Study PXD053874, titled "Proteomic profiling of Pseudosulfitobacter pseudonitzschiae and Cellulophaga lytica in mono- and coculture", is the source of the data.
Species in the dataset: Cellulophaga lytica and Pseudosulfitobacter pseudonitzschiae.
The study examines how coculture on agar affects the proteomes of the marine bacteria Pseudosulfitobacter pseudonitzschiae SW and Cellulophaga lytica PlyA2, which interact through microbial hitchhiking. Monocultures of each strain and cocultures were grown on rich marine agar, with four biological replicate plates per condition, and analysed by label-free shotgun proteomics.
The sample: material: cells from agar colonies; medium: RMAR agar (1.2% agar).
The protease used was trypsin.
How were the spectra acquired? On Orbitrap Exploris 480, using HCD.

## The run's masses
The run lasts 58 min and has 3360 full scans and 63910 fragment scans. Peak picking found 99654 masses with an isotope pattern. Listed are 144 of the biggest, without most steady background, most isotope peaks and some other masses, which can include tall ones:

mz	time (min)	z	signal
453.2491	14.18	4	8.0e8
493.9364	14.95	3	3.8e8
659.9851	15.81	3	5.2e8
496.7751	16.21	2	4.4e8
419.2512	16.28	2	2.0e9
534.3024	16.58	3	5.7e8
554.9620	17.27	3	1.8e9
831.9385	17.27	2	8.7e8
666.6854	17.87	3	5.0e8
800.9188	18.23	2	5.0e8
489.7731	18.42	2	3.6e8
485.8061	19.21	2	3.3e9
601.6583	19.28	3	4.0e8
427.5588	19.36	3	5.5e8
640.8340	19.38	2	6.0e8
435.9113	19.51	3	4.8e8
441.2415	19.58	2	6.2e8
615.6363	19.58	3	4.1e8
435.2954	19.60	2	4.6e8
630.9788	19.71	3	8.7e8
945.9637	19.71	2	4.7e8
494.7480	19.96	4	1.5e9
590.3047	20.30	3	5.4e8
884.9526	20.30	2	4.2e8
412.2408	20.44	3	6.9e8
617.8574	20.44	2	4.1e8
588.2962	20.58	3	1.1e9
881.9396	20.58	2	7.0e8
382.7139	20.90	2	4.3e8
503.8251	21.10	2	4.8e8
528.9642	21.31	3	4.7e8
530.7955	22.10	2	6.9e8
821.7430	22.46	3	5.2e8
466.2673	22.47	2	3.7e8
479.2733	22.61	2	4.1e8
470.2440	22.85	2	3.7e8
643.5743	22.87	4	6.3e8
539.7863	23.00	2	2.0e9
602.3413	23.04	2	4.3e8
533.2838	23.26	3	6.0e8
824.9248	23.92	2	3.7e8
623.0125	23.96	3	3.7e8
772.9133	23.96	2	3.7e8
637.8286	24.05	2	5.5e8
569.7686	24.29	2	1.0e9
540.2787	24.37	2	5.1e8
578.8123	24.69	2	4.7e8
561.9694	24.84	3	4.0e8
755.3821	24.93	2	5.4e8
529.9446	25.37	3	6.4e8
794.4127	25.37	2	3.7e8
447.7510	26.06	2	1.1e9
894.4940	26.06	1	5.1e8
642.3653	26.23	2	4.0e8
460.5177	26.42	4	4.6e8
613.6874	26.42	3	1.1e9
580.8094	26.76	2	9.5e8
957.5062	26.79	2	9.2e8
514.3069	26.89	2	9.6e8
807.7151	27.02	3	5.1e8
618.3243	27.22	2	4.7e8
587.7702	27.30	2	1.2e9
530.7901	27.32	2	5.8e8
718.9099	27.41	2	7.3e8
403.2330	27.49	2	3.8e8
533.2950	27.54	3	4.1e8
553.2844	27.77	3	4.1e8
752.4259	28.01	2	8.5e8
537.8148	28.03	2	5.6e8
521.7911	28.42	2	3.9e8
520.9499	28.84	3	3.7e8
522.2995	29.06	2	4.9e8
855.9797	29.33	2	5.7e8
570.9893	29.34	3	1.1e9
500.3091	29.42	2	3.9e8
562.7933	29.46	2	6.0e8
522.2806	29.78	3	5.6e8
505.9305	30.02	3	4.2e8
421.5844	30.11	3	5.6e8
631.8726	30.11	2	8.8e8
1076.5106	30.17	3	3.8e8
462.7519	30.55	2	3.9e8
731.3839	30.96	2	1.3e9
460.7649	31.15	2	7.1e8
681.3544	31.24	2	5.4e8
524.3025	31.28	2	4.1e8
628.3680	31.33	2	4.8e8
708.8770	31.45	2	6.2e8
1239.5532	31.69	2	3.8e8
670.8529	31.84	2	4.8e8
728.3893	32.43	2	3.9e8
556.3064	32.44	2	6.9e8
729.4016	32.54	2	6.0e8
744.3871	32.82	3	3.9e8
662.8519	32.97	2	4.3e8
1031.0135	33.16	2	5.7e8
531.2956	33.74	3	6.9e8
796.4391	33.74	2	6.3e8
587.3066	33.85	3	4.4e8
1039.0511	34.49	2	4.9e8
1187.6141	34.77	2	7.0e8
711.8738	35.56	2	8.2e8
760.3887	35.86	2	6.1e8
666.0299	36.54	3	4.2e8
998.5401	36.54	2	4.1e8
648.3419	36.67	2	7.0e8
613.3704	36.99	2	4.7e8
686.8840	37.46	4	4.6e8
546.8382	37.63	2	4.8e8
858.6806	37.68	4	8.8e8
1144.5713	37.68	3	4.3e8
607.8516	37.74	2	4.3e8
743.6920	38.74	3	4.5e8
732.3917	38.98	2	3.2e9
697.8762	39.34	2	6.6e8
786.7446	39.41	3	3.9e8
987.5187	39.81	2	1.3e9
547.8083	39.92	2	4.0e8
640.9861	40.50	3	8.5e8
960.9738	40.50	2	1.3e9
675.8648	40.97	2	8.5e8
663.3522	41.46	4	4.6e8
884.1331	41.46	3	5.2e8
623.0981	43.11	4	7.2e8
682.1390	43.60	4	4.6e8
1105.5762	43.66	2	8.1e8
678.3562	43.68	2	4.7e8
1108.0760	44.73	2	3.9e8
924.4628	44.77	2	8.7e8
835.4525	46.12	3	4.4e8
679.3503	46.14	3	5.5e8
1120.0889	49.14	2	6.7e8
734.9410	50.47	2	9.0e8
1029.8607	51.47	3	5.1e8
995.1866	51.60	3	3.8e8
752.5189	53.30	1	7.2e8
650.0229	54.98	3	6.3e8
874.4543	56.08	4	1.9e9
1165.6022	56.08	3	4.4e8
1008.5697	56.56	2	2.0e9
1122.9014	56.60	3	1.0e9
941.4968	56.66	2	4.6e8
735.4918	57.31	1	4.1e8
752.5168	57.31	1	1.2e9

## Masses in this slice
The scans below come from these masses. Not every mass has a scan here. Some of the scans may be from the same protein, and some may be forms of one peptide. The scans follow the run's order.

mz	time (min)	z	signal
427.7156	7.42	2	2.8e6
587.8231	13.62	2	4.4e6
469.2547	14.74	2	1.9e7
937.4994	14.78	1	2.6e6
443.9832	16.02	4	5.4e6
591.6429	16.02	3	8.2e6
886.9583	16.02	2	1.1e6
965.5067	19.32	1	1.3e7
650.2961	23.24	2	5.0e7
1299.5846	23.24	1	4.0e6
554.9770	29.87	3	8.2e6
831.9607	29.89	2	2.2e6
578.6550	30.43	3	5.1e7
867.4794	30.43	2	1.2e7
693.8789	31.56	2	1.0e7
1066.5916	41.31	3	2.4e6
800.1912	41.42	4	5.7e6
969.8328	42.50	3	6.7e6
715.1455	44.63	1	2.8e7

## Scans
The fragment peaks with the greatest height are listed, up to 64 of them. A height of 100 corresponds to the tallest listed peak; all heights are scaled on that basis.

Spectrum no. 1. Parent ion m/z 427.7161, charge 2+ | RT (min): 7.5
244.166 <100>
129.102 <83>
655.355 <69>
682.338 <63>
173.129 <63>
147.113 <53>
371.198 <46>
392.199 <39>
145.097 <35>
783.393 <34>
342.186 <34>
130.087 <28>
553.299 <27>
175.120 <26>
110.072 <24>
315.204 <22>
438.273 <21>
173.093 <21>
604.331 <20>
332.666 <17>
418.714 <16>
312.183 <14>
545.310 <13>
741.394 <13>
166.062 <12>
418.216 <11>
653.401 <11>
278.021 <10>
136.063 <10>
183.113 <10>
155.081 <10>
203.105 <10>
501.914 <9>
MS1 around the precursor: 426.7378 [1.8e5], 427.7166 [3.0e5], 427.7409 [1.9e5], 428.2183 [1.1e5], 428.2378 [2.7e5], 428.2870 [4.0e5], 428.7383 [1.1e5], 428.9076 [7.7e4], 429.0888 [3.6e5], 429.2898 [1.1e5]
Putative peptide: ATEDYKK 95%
Source protein: 2-nitropropane dioxygenase NPD (Celly_1059, F0RET3)
What each peak is:
  129.102 y1-H2O
  130.087 y1-NH3
  145.097 a2
  147.113 y1
  155.081 b2-H2O
  173.093 b2
  332.666 y5-H2O++
  392.199 y6++
  418.714 p-H2O++
  438.273 y3
  553.299 y4
  682.338 y5
  783.393 y6

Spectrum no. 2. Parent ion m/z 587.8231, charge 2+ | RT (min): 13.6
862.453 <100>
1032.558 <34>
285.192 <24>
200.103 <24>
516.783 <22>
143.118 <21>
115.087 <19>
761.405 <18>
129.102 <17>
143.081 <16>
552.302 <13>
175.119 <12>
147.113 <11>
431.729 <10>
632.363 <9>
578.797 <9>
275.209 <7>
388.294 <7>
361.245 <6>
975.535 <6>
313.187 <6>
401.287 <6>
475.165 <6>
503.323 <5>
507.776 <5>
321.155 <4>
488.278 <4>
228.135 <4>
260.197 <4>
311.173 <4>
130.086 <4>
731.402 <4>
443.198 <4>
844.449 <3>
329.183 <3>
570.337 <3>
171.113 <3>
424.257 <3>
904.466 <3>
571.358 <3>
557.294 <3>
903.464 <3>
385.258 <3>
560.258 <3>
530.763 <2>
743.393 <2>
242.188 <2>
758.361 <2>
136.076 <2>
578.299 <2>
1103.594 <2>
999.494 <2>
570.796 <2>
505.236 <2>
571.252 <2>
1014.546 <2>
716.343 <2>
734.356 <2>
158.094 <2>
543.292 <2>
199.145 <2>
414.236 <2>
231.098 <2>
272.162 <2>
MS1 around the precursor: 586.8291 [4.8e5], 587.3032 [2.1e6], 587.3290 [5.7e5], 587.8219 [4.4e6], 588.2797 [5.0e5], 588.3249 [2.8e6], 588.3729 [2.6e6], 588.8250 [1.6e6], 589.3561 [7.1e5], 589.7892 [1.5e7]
Putative peptide: AAGITEEDLKK 99%
Source protein: 2-nitropropane dioxygenase NPD (Celly_1059, F0RET3)
What each peak is:
  115.087 a2
  129.102 y1-H2O
  130.086 y1-NH3
  143.081 b2
  143.118 int(GI-CO)
  147.113 y1
  171.113 int(GI)
  200.103 b3
  231.098 int(TE)
  242.188 int(LK)
  272.162 int(GIT)
  275.209 y2
  285.192 a4
  313.187 b4
  388.294 y3
  414.236 b5
  431.729 y7++
  475.165 int(TEED)
  503.323 y4
  507.776 y9-H2O++
  516.783 y9++
  543.292 y10-H2O++
  552.302 y10++
  632.363 y5
  743.393 y6-H2O
  761.405 y6
  844.449 y7-H2O
  862.453 y7
  975.535 y8
  1014.546 y9-H2O
  1032.558 y9
  1103.594 y10

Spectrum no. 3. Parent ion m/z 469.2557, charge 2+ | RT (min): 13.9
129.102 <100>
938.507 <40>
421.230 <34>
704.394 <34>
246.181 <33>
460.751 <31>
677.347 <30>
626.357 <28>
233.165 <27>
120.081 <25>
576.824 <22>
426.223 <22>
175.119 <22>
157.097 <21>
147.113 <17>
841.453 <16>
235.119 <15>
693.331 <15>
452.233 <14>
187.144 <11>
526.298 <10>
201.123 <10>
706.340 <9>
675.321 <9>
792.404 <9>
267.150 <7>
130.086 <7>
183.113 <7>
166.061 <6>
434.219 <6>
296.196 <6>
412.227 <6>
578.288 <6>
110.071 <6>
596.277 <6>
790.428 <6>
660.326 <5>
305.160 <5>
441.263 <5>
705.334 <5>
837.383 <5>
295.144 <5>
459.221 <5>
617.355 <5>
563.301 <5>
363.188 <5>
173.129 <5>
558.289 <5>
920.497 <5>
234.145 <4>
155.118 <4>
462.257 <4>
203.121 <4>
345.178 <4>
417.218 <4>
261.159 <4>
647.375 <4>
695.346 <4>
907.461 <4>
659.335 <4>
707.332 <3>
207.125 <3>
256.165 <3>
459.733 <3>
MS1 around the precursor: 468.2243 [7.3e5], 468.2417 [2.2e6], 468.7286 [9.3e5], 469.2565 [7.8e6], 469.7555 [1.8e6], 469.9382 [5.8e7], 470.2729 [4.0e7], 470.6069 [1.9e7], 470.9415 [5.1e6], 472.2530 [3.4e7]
Putative peptide: FINTVESK 99%
Source protein: 2-nitropropane dioxygenase NPD (Celly_1059, F0RET3)
What each peak is:
  120.081 Imm-F
  129.102 y1-H2O
  130.086 y1-NH3
  147.113 y1
  233.165 a2
  234.145 y2
  261.159 b2
  345.178 y3-H2O
  363.188 y3
  459.221 b4-NH3
  462.257 y4
  558.289 b5-NH3
  563.301 y5
  659.335 y6-H2O
  660.326 y6-NH3
  677.347 y6
  790.428 y7
Probably mixed in: GVVTLPHGTGKDVK (3+), giving b2 157.097, y2 246.181, b3 256.165, y6 647.375, y7 704.394, y8 841.453, y9 938.507

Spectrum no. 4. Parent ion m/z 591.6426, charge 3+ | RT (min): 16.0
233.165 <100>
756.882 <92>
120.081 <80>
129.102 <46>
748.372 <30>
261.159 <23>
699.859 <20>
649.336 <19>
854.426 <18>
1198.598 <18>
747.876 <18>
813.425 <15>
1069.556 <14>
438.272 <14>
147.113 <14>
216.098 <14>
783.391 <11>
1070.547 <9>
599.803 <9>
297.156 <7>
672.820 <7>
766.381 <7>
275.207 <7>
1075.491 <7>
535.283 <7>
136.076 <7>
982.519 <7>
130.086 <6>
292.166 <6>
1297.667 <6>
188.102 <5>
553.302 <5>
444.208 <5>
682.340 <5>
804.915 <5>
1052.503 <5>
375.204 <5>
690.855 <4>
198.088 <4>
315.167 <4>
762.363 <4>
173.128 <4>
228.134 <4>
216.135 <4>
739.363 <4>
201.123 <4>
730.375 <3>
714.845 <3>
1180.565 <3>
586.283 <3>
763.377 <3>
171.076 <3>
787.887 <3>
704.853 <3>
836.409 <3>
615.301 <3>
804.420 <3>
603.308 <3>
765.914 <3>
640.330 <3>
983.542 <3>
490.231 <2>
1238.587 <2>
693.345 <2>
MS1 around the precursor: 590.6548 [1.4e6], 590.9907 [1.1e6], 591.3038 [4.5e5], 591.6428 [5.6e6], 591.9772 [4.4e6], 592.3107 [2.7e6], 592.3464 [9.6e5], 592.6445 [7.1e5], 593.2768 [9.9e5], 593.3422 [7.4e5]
Against scan 3, this peptide measures about 835.41 Da heavier. Recurring here: scan 3's b2 and y1. Shifted by that mass: that scan's y2 to 1069.556 (y9 here), y3 to 1198.598 (y10 here), y4 to 1297.667 (y11 here).
Putative peptide: FINTVESKATEDYKK 99%
Source protein: 2-nitropropane dioxygenase NPD (Celly_1059, F0RET3)
What each peak is:
  120.081 Imm-F
  129.102 y1-H2O
  130.086 y1-NH3
  136.076 Imm-Y
  147.113 y1
  173.128 int(TV-CO)
  188.102 int(NT-CO)
  198.088 int(NT-H2O)
  201.123 int(TV)
  216.098 int(NT)
  216.135 int(SK)
  228.134 int(IN)
  233.165 a2
  261.159 b2
  275.207 y2
  292.166 int(YK)
  297.156 int(NTV-H2O)
  315.167 int(NTV)
  375.204 b3
  438.272 y3
  444.208 int(NTVE)
  535.283 y9++
  553.302 y4
  599.803 y10++
  640.330 y11-H2O++
  649.336 y11++
  682.340 y5
  690.855 y12-H2O++
  699.859 y12++
  747.876 y13-H2O++
  748.372 y13-NH3++
  756.882 y13++
  783.391 y6
  804.420 y14-H2O++
  804.915 y14-H2O++ isotope
  813.425 y14++
  836.409 y7-H2O
  854.426 y7
  982.519 y8
  1069.556 y9
  1198.598 y10
  1297.667 y11

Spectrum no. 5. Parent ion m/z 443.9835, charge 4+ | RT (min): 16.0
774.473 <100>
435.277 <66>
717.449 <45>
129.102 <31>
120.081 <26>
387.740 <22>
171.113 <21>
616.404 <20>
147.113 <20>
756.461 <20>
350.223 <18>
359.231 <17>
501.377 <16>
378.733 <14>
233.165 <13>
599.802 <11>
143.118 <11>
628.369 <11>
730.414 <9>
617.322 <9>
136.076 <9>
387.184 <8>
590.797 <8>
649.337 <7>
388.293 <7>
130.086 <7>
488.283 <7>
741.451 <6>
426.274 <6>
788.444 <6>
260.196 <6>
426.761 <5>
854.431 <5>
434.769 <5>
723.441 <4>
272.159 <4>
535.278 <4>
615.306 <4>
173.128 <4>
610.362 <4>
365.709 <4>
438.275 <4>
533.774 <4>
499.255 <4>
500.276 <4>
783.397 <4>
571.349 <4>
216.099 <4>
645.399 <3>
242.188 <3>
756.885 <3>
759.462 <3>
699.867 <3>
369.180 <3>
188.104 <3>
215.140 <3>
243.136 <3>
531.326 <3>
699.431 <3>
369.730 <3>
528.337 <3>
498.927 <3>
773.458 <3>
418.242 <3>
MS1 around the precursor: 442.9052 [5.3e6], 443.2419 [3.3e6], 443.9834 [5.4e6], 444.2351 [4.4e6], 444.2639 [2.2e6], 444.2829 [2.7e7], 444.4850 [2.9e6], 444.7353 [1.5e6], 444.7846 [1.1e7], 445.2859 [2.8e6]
The same neutral mass as scan 4, in a different charge state and at about the same time. Recurring here: scan 4's y3, y6, y7, y9++, y10++, y11++, y12++ and y13++.
Putative peptide: FINTVESKATEDYKK 99%
Source protein: 2-nitropropane dioxygenase NPD (Celly_1059, F0RET3)
What each peak is:
  120.081 Imm-F
  129.102 y1-H2O
  130.086 y1-NH3
  136.076 Imm-Y
  147.113 y1
  233.165 a2
  438.275 y3
  535.278 y9++
  590.797 y10-H2O++
  599.802 y10++
  649.337 y11++
  699.867 y12++
  756.885 y13++
  783.397 y6
  854.431 y7
Probably mixed in: LGTDIKIK (2+), giving b2 171.113, y2 260.196, y3 388.293, b5 500.276, y4 501.377, y5 616.404, b6 628.369, b7 741.451, y7 774.473

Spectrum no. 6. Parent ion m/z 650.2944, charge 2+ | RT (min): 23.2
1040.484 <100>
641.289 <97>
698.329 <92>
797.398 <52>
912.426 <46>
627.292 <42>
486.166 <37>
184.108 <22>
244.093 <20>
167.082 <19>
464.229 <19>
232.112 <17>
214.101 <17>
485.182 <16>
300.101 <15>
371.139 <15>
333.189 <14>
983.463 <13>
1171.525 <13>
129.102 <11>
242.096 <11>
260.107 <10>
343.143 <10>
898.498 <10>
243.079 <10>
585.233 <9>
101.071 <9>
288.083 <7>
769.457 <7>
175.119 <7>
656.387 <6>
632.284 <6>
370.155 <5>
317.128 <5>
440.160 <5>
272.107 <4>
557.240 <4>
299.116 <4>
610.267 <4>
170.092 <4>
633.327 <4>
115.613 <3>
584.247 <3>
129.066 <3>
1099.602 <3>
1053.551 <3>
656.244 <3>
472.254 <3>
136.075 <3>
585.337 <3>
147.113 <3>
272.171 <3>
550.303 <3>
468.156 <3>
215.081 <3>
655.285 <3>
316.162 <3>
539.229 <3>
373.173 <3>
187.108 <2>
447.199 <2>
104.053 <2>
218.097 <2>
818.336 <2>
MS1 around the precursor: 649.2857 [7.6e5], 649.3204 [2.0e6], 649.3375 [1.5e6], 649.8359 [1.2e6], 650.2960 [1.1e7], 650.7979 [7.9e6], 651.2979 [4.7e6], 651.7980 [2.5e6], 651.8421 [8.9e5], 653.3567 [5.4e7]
Putative peptide: QMGADVAYMGTR 99%
Source protein: 2-nitropropane dioxygenase NPD (Celly_1059, F0RET3)
What each peak is:
  101.071 a1
  104.053 Imm-M
  129.066 int(GA)
  136.075 Imm-Y
  175.119 y1
  232.112 a2
  242.096 b2-H2O
  243.079 b2-NH3
  244.093 int(GAD)
  260.107 b2
  299.116 b3-H2O
  300.101 b3-NH3
  316.162 y3-NH3
  317.128 b3
  333.189 y3
  370.155 b4-H2O
  371.139 b4-NH3
  447.199 y4-NH3
  464.229 y4
  485.182 b5-H2O
  486.166 b5-NH3
  584.247 b6-H2O
  585.233 b6-NH3
  610.267 y5-NH3
  627.292 y5
  641.289 p-H2O++
  655.285 b7-H2O
  698.329 y6
  797.398 y7
  912.426 y8
  983.463 y9
  1040.484 y10
  1171.525 y11

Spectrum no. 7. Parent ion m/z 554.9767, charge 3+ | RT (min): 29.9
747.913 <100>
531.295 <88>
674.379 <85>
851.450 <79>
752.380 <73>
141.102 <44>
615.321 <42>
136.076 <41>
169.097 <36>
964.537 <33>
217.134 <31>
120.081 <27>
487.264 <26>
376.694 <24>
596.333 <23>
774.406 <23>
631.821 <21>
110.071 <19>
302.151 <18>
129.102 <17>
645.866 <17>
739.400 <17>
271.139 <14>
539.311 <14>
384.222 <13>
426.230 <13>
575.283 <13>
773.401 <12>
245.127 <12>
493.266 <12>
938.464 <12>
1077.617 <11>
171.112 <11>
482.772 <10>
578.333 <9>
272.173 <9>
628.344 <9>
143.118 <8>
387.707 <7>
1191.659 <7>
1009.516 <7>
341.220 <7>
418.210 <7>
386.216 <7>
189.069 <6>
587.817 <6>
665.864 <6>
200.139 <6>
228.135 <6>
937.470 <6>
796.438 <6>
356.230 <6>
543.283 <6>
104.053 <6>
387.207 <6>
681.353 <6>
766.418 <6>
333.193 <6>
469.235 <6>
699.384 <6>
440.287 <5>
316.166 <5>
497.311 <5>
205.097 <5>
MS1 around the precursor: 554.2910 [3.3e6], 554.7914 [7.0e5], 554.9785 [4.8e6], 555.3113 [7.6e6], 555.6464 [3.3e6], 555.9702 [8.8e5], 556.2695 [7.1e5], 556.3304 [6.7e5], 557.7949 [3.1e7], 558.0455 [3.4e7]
Putative peptide: APFGVNLIVHQTNPR 99%
Source protein: 2-nitropropane dioxygenase NPD (Celly_1059, F0RET3)
What each peak is:
  110.071 Imm-H
  120.081 Imm-F
  141.102 a2
  169.097 b2
  200.139 int(NL-CO)
  205.097 int(FG)
  217.134 int(PF-CO)
  228.135 int(NL)
  245.127 int(PF)
  271.139 int(GVN)
  272.173 y2
  302.151 int(PFG)
  316.166 b3
  341.220 int(NLI)
  376.694 y6++
  384.222 int(GVNL)
  386.216 y3
  418.210 int(FGVN)
  426.230 y7++
  440.287 int(VNLI)
  482.772 y8++
  487.264 y4
  531.295 y14+++
  539.311 y9++
  587.817 y10-NH3++
  596.333 y10++
  615.321 y5
  628.344 int(PFGVNL)
  645.866 y11++
  665.864 y12-NH3++
  674.379 y12++
  699.384 b7
  739.400 y13-NH3++
  747.913 y13++
  752.380 y6
  796.438 y14++
  851.450 y7
  964.537 y8
  1077.617 y9
  1191.659 y10

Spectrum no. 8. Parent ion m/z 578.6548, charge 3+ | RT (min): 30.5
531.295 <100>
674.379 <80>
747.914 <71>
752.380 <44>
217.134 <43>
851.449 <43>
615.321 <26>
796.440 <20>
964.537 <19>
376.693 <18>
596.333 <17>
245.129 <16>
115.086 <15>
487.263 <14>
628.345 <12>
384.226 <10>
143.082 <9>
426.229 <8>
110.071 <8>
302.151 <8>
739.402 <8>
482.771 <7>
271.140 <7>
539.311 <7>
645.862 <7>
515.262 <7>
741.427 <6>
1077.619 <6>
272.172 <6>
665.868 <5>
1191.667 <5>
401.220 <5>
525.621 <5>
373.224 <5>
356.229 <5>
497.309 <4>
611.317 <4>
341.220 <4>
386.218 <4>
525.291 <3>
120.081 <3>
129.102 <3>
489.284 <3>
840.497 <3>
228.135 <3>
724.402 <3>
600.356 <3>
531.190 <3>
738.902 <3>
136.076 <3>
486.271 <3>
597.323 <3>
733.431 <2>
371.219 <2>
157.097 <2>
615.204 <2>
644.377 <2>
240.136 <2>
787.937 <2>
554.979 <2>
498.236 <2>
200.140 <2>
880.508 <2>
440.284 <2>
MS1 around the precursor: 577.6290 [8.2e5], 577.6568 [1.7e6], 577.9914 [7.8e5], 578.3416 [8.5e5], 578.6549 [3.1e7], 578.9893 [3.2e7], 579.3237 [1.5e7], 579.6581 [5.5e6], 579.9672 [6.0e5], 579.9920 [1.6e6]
Relative to scan 7, the neutral mass is about 71.03 Da heavier. Recurring here: scan 7's y9, y9++, y10, y10++, y12++, y13++, y14++ and y14+++. Moved by the same mass: scan 7's b2 to 240.136 (b3 here).
Putative peptide: AAPFGVNLIVHQTNPR 99%
Source protein: 2-nitropropane dioxygenase NPD (Celly_1059, F0RET3)
What each peak is:
  110.071 Imm-H
  115.086 a2
  120.081 Imm-F
  129.102 int(GV-CO)
  143.082 b2
  157.097 int(GV)
  200.140 int(NL-CO)
  217.134 int(PF-CO)
  228.135 int(NL)
  240.136 b3
  245.129 int(PF)
  271.140 int(GVN)
  272.172 y2
  302.151 int(PFG)
  341.220 int(NLI)
  376.693 y6++
  384.226 int(GVNL)
  386.218 y3
  401.220 int(PFGV)
  426.229 y7++
  440.284 int(VNLI)
  482.771 y8++
  487.263 y4
  515.262 int(PFGVN)
  531.295 y14+++
  539.311 y9++
  554.979 y15+++
  596.333 y10++
  615.321 y5
  628.345 int(PFGVNL)
  665.868 b13-H2O++
  674.379 y12++
  738.902 y13-H2O++
  739.402 y13-NH3++
  747.914 y13++
  752.380 y6
  796.440 y14++
  851.449 y7
  964.537 y8
  1077.619 y9
  1191.667 y10

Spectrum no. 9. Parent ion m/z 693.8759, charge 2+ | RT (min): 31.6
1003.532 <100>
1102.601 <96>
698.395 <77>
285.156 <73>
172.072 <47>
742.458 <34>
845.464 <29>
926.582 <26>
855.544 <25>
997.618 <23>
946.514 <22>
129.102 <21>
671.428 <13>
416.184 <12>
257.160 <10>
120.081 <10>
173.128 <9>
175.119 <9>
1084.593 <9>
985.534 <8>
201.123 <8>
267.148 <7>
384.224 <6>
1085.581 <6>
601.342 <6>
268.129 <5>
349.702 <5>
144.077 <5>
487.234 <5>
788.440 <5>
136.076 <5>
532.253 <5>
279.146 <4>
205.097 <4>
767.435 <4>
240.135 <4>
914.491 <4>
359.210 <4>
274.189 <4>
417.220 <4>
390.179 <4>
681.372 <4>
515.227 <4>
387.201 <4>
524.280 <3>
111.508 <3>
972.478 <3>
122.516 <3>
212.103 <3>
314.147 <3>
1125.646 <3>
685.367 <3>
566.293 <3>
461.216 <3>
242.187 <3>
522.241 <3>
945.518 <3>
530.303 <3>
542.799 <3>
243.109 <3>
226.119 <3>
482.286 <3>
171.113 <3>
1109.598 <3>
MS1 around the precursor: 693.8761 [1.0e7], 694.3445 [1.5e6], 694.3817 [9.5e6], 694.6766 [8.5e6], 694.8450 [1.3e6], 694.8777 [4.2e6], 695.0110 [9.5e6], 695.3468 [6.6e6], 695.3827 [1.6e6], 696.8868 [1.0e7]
Putative peptide: NGIVGTFPALNQR 90%
Source protein: 2-nitropropane dioxygenase NPD (Celly_1059, F0RET3)
What each peak is:
  120.081 Imm-F
  144.077 a2
  171.113 int(GI)
  172.072 b2
  175.119 y1
  243.109 int(NQ)
  257.160 a3
  267.148 b3-H2O
  268.129 b3-NH3
  285.156 b3
  349.702 y6++
  384.224 b4
  417.220 y3
  524.280 b6-H2O
  530.303 y4
  542.799 y10-H2O++
  601.342 y5
  681.372 y6-NH3
  685.367 p-NH3++
  698.395 y6
  845.464 y7
  946.514 y8
  1003.532 y9
  1085.581 y10-NH3
  1102.601 y10

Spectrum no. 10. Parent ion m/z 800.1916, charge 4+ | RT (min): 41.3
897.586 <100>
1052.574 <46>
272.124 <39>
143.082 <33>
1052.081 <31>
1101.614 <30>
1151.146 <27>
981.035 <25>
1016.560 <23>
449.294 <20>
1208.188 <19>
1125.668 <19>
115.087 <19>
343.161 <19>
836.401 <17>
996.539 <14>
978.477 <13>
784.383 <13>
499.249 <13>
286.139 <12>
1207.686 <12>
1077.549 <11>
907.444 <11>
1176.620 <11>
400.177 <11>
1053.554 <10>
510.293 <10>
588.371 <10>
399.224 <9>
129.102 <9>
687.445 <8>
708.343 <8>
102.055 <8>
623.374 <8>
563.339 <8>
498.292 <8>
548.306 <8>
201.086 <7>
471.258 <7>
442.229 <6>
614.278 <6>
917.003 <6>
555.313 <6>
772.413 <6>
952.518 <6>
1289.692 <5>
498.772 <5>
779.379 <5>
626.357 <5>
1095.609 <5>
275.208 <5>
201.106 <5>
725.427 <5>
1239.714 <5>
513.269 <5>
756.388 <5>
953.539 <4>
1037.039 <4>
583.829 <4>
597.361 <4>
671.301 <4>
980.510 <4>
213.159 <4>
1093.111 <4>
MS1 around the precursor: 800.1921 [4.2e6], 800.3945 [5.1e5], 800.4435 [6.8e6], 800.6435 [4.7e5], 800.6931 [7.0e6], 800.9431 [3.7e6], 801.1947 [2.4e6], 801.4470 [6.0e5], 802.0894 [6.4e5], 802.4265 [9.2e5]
Putative peptide: AAEAGVDGLIVVAAGAGGHAGTLNPMPLVAEIKK 99%
Source protein: 2-nitropropane dioxygenase NPD (Celly_1059, F0RET3)
What each peak is:
  102.055 Imm-E
  115.087 a2
  129.102 y1-H2O
  143.082 b2
  201.086 int(AE)
  213.159 int(IV)
  272.124 b3
  275.208 y2
  286.139 int(DGL)
  343.161 b4
  399.224 int(DGLI)
  400.177 b5
  449.294 y8++
  471.258 a6
  499.249 b6
  510.293 int(PLVAE)
  563.339 y10++
  588.371 y5
  614.278 b7
  623.374 int(PLVAEI)
  671.301 b8
  687.445 y6
  756.388 a9
  784.383 b9
  897.586 y8
  917.003 y18++
  952.518 y19++
  981.035 y20++
  996.539 b11
  1016.560 y21++
  1037.039 b24++
  1052.081 y22++
  1052.574 y22++ isotope
  1095.609 b12
  1101.614 y23++
  1125.668 y10
  1151.146 y24++
  1207.686 y25++
  1208.188 y25++ isotope
  1239.714 y11

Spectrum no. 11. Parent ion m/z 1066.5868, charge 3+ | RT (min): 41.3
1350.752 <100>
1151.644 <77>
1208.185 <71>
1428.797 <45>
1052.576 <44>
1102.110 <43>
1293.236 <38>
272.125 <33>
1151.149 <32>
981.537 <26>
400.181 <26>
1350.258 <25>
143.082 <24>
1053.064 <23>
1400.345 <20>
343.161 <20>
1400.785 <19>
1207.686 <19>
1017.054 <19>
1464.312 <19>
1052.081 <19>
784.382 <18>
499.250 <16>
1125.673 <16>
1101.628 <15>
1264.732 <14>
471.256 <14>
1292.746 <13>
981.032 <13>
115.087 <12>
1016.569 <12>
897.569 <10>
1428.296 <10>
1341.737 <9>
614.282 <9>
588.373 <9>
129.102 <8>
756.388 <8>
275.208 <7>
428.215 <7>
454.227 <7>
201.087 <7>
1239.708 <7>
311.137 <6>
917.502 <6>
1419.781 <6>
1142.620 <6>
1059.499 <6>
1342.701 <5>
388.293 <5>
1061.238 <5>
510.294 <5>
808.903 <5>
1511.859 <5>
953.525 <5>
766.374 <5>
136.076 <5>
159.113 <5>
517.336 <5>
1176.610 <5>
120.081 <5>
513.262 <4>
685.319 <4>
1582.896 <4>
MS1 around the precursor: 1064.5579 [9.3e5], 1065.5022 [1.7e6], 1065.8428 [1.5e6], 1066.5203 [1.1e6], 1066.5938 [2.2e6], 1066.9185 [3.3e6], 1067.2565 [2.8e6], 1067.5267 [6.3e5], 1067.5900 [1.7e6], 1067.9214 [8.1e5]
Same neutral mass as scan 10, at another charge and at about the same time. Shared peaks include that scan's y10, y11, y20++, y21++, y22++, y23++, y24++ and y25++.
Putative peptide: AAEAGVDGLIVVAAGAGGHAGTLNPMPLVAEIKK 99%
Source protein: 2-nitropropane dioxygenase NPD (Celly_1059, F0RET3)
What each peak is:
  115.087 a2
  129.102 y1-H2O
  143.082 b2
  272.125 b3
  275.208 y2
  343.161 b4
  388.293 y3
  400.181 b5
  471.256 a6
  499.250 b6
  510.294 int(PLVAE)
  517.336 y4
  588.373 y5
  614.282 b7
  756.388 a9
  766.374 b9-H2O
  784.382 b9
  897.569 y8
  981.032 y20++
  981.537 y20++ isotope
  1016.569 y21++
  1052.081 y22++
  1052.576 y22++ isotope
  1101.628 y23++
  1125.673 y10
  1142.620 y24-NH3++
  1151.149 y24++
  1151.644 y24++ isotope
  1207.686 y25++
  1239.708 y11
  1292.746 y27++
  1341.737 y28-NH3++
  1350.258 y28++
  1419.781 y30-NH3++
  1428.296 y30++

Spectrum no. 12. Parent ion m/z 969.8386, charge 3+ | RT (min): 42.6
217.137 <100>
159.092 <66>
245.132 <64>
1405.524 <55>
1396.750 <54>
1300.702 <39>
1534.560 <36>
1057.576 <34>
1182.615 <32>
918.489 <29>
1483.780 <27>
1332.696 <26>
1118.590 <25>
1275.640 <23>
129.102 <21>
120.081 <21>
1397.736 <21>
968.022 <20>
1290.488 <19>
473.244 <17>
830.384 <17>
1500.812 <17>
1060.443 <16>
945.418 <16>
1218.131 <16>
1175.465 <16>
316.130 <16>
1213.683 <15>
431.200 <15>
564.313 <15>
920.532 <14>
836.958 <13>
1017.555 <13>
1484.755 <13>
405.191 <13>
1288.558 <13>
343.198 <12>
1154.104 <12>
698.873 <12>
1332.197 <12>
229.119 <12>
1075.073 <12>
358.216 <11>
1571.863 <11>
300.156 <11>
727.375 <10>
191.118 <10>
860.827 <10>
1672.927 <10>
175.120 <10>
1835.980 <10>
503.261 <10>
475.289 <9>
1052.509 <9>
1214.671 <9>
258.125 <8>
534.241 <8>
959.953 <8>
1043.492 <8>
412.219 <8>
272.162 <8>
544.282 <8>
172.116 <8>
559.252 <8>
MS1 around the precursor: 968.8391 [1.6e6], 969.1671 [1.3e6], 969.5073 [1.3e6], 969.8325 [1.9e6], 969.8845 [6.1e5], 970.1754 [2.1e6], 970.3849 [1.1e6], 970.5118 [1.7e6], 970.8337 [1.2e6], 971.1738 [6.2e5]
Putative peptide: MIIDAGASDVVYTASISGVHANFLGASLK 99%
Source protein: 2-nitropropane dioxygenase NPD (Celly_1059, F0RET3)
What each peak is:
  120.081 Imm-F
  129.102 y1-H2O
  217.137 a2
  229.119 int(ID)
  245.132 b2
  272.162 int(ASI)
  300.156 int(IDA)
  358.216 b3
  473.244 b4
  475.289 y5
  544.282 b5
  698.873 y14-NH3++
  836.958 y17++
  918.489 y18++
  920.532 y9
  968.022 y19++
  1017.555 y20++
  1057.576 y10
  1075.073 y21++
  1118.590 y22++
  1154.104 y23++
  1182.615 y24++
  1213.683 y12
  1218.131 y25++
  1275.640 y26++
  1300.702 y13
  1332.197 y27++
  1332.696 y27++ isotope
  1396.750 y14-NH3
  1483.780 y15-NH3
  1500.812 y15
  1571.863 y16
  1672.927 y17
  1835.980 y18

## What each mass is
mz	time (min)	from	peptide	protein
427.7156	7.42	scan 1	ATEDYKK	2-nitropropane dioxygenase NPD (F0RET3)
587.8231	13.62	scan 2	AAGITEEDLKK	2-nitropropane dioxygenase NPD (F0RET3)
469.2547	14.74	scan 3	FINTVESK	2-nitropropane dioxygenase NPD (F0RET3)
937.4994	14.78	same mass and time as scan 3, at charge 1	FINTVESK	2-nitropropane dioxygenase NPD (F0RET3)
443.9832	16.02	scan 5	FINTVESKATEDYKK	2-nitropropane dioxygenase NPD (F0RET3)
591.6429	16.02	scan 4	FINTVESKATEDYKK	2-nitropropane dioxygenase NPD (F0RET3)
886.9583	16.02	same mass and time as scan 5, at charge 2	FINTVESKATEDYKK	2-nitropropane dioxygenase NPD (F0RET3)
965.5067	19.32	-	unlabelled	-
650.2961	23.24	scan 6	QMGADVAYMGTR	2-nitropropane dioxygenase NPD (F0RET3)
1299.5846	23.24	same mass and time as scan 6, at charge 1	QMGADVAYMGTR	2-nitropropane dioxygenase NPD (F0RET3)
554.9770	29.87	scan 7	APFGVNLIVHQTNPR	2-nitropropane dioxygenase NPD (F0RET3)
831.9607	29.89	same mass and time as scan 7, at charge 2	APFGVNLIVHQTNPR	2-nitropropane dioxygenase NPD (F0RET3)
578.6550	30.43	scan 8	AAPFGVNLIVHQTNPR	2-nitropropane dioxygenase NPD (F0RET3)
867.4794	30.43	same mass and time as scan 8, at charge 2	AAPFGVNLIVHQTNPR	2-nitropropane dioxygenase NPD (F0RET3)
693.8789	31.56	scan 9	NGIVGTFPALNQR	2-nitropropane dioxygenase NPD (F0RET3)
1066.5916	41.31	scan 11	AAEAGVDGLIVVAAGAGGHAGTLNPMPLVAEIKK	2-nitropropane dioxygenase NPD (F0RET3)
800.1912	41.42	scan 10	AAEAGVDGLIVVAAGAGGHAGTLNPMPLVAEIKK	2-nitropropane dioxygenase NPD (F0RET3)
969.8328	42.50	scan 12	MIIDAGASDVVYTASISGVHANFLGASLK	2-nitropropane dioxygenase NPD (F0RET3)
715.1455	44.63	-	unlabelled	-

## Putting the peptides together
- Scans 1, 2, 3, 4, 5, 6, 7, 8, 9, 10, 11 and 12: 10 peptides of 2-nitropropane dioxygenase NPD (Celly_1059, F0RET3). These scans cover residues 35-47, 74-89, 139-172 and 195-261 of its 324 residues.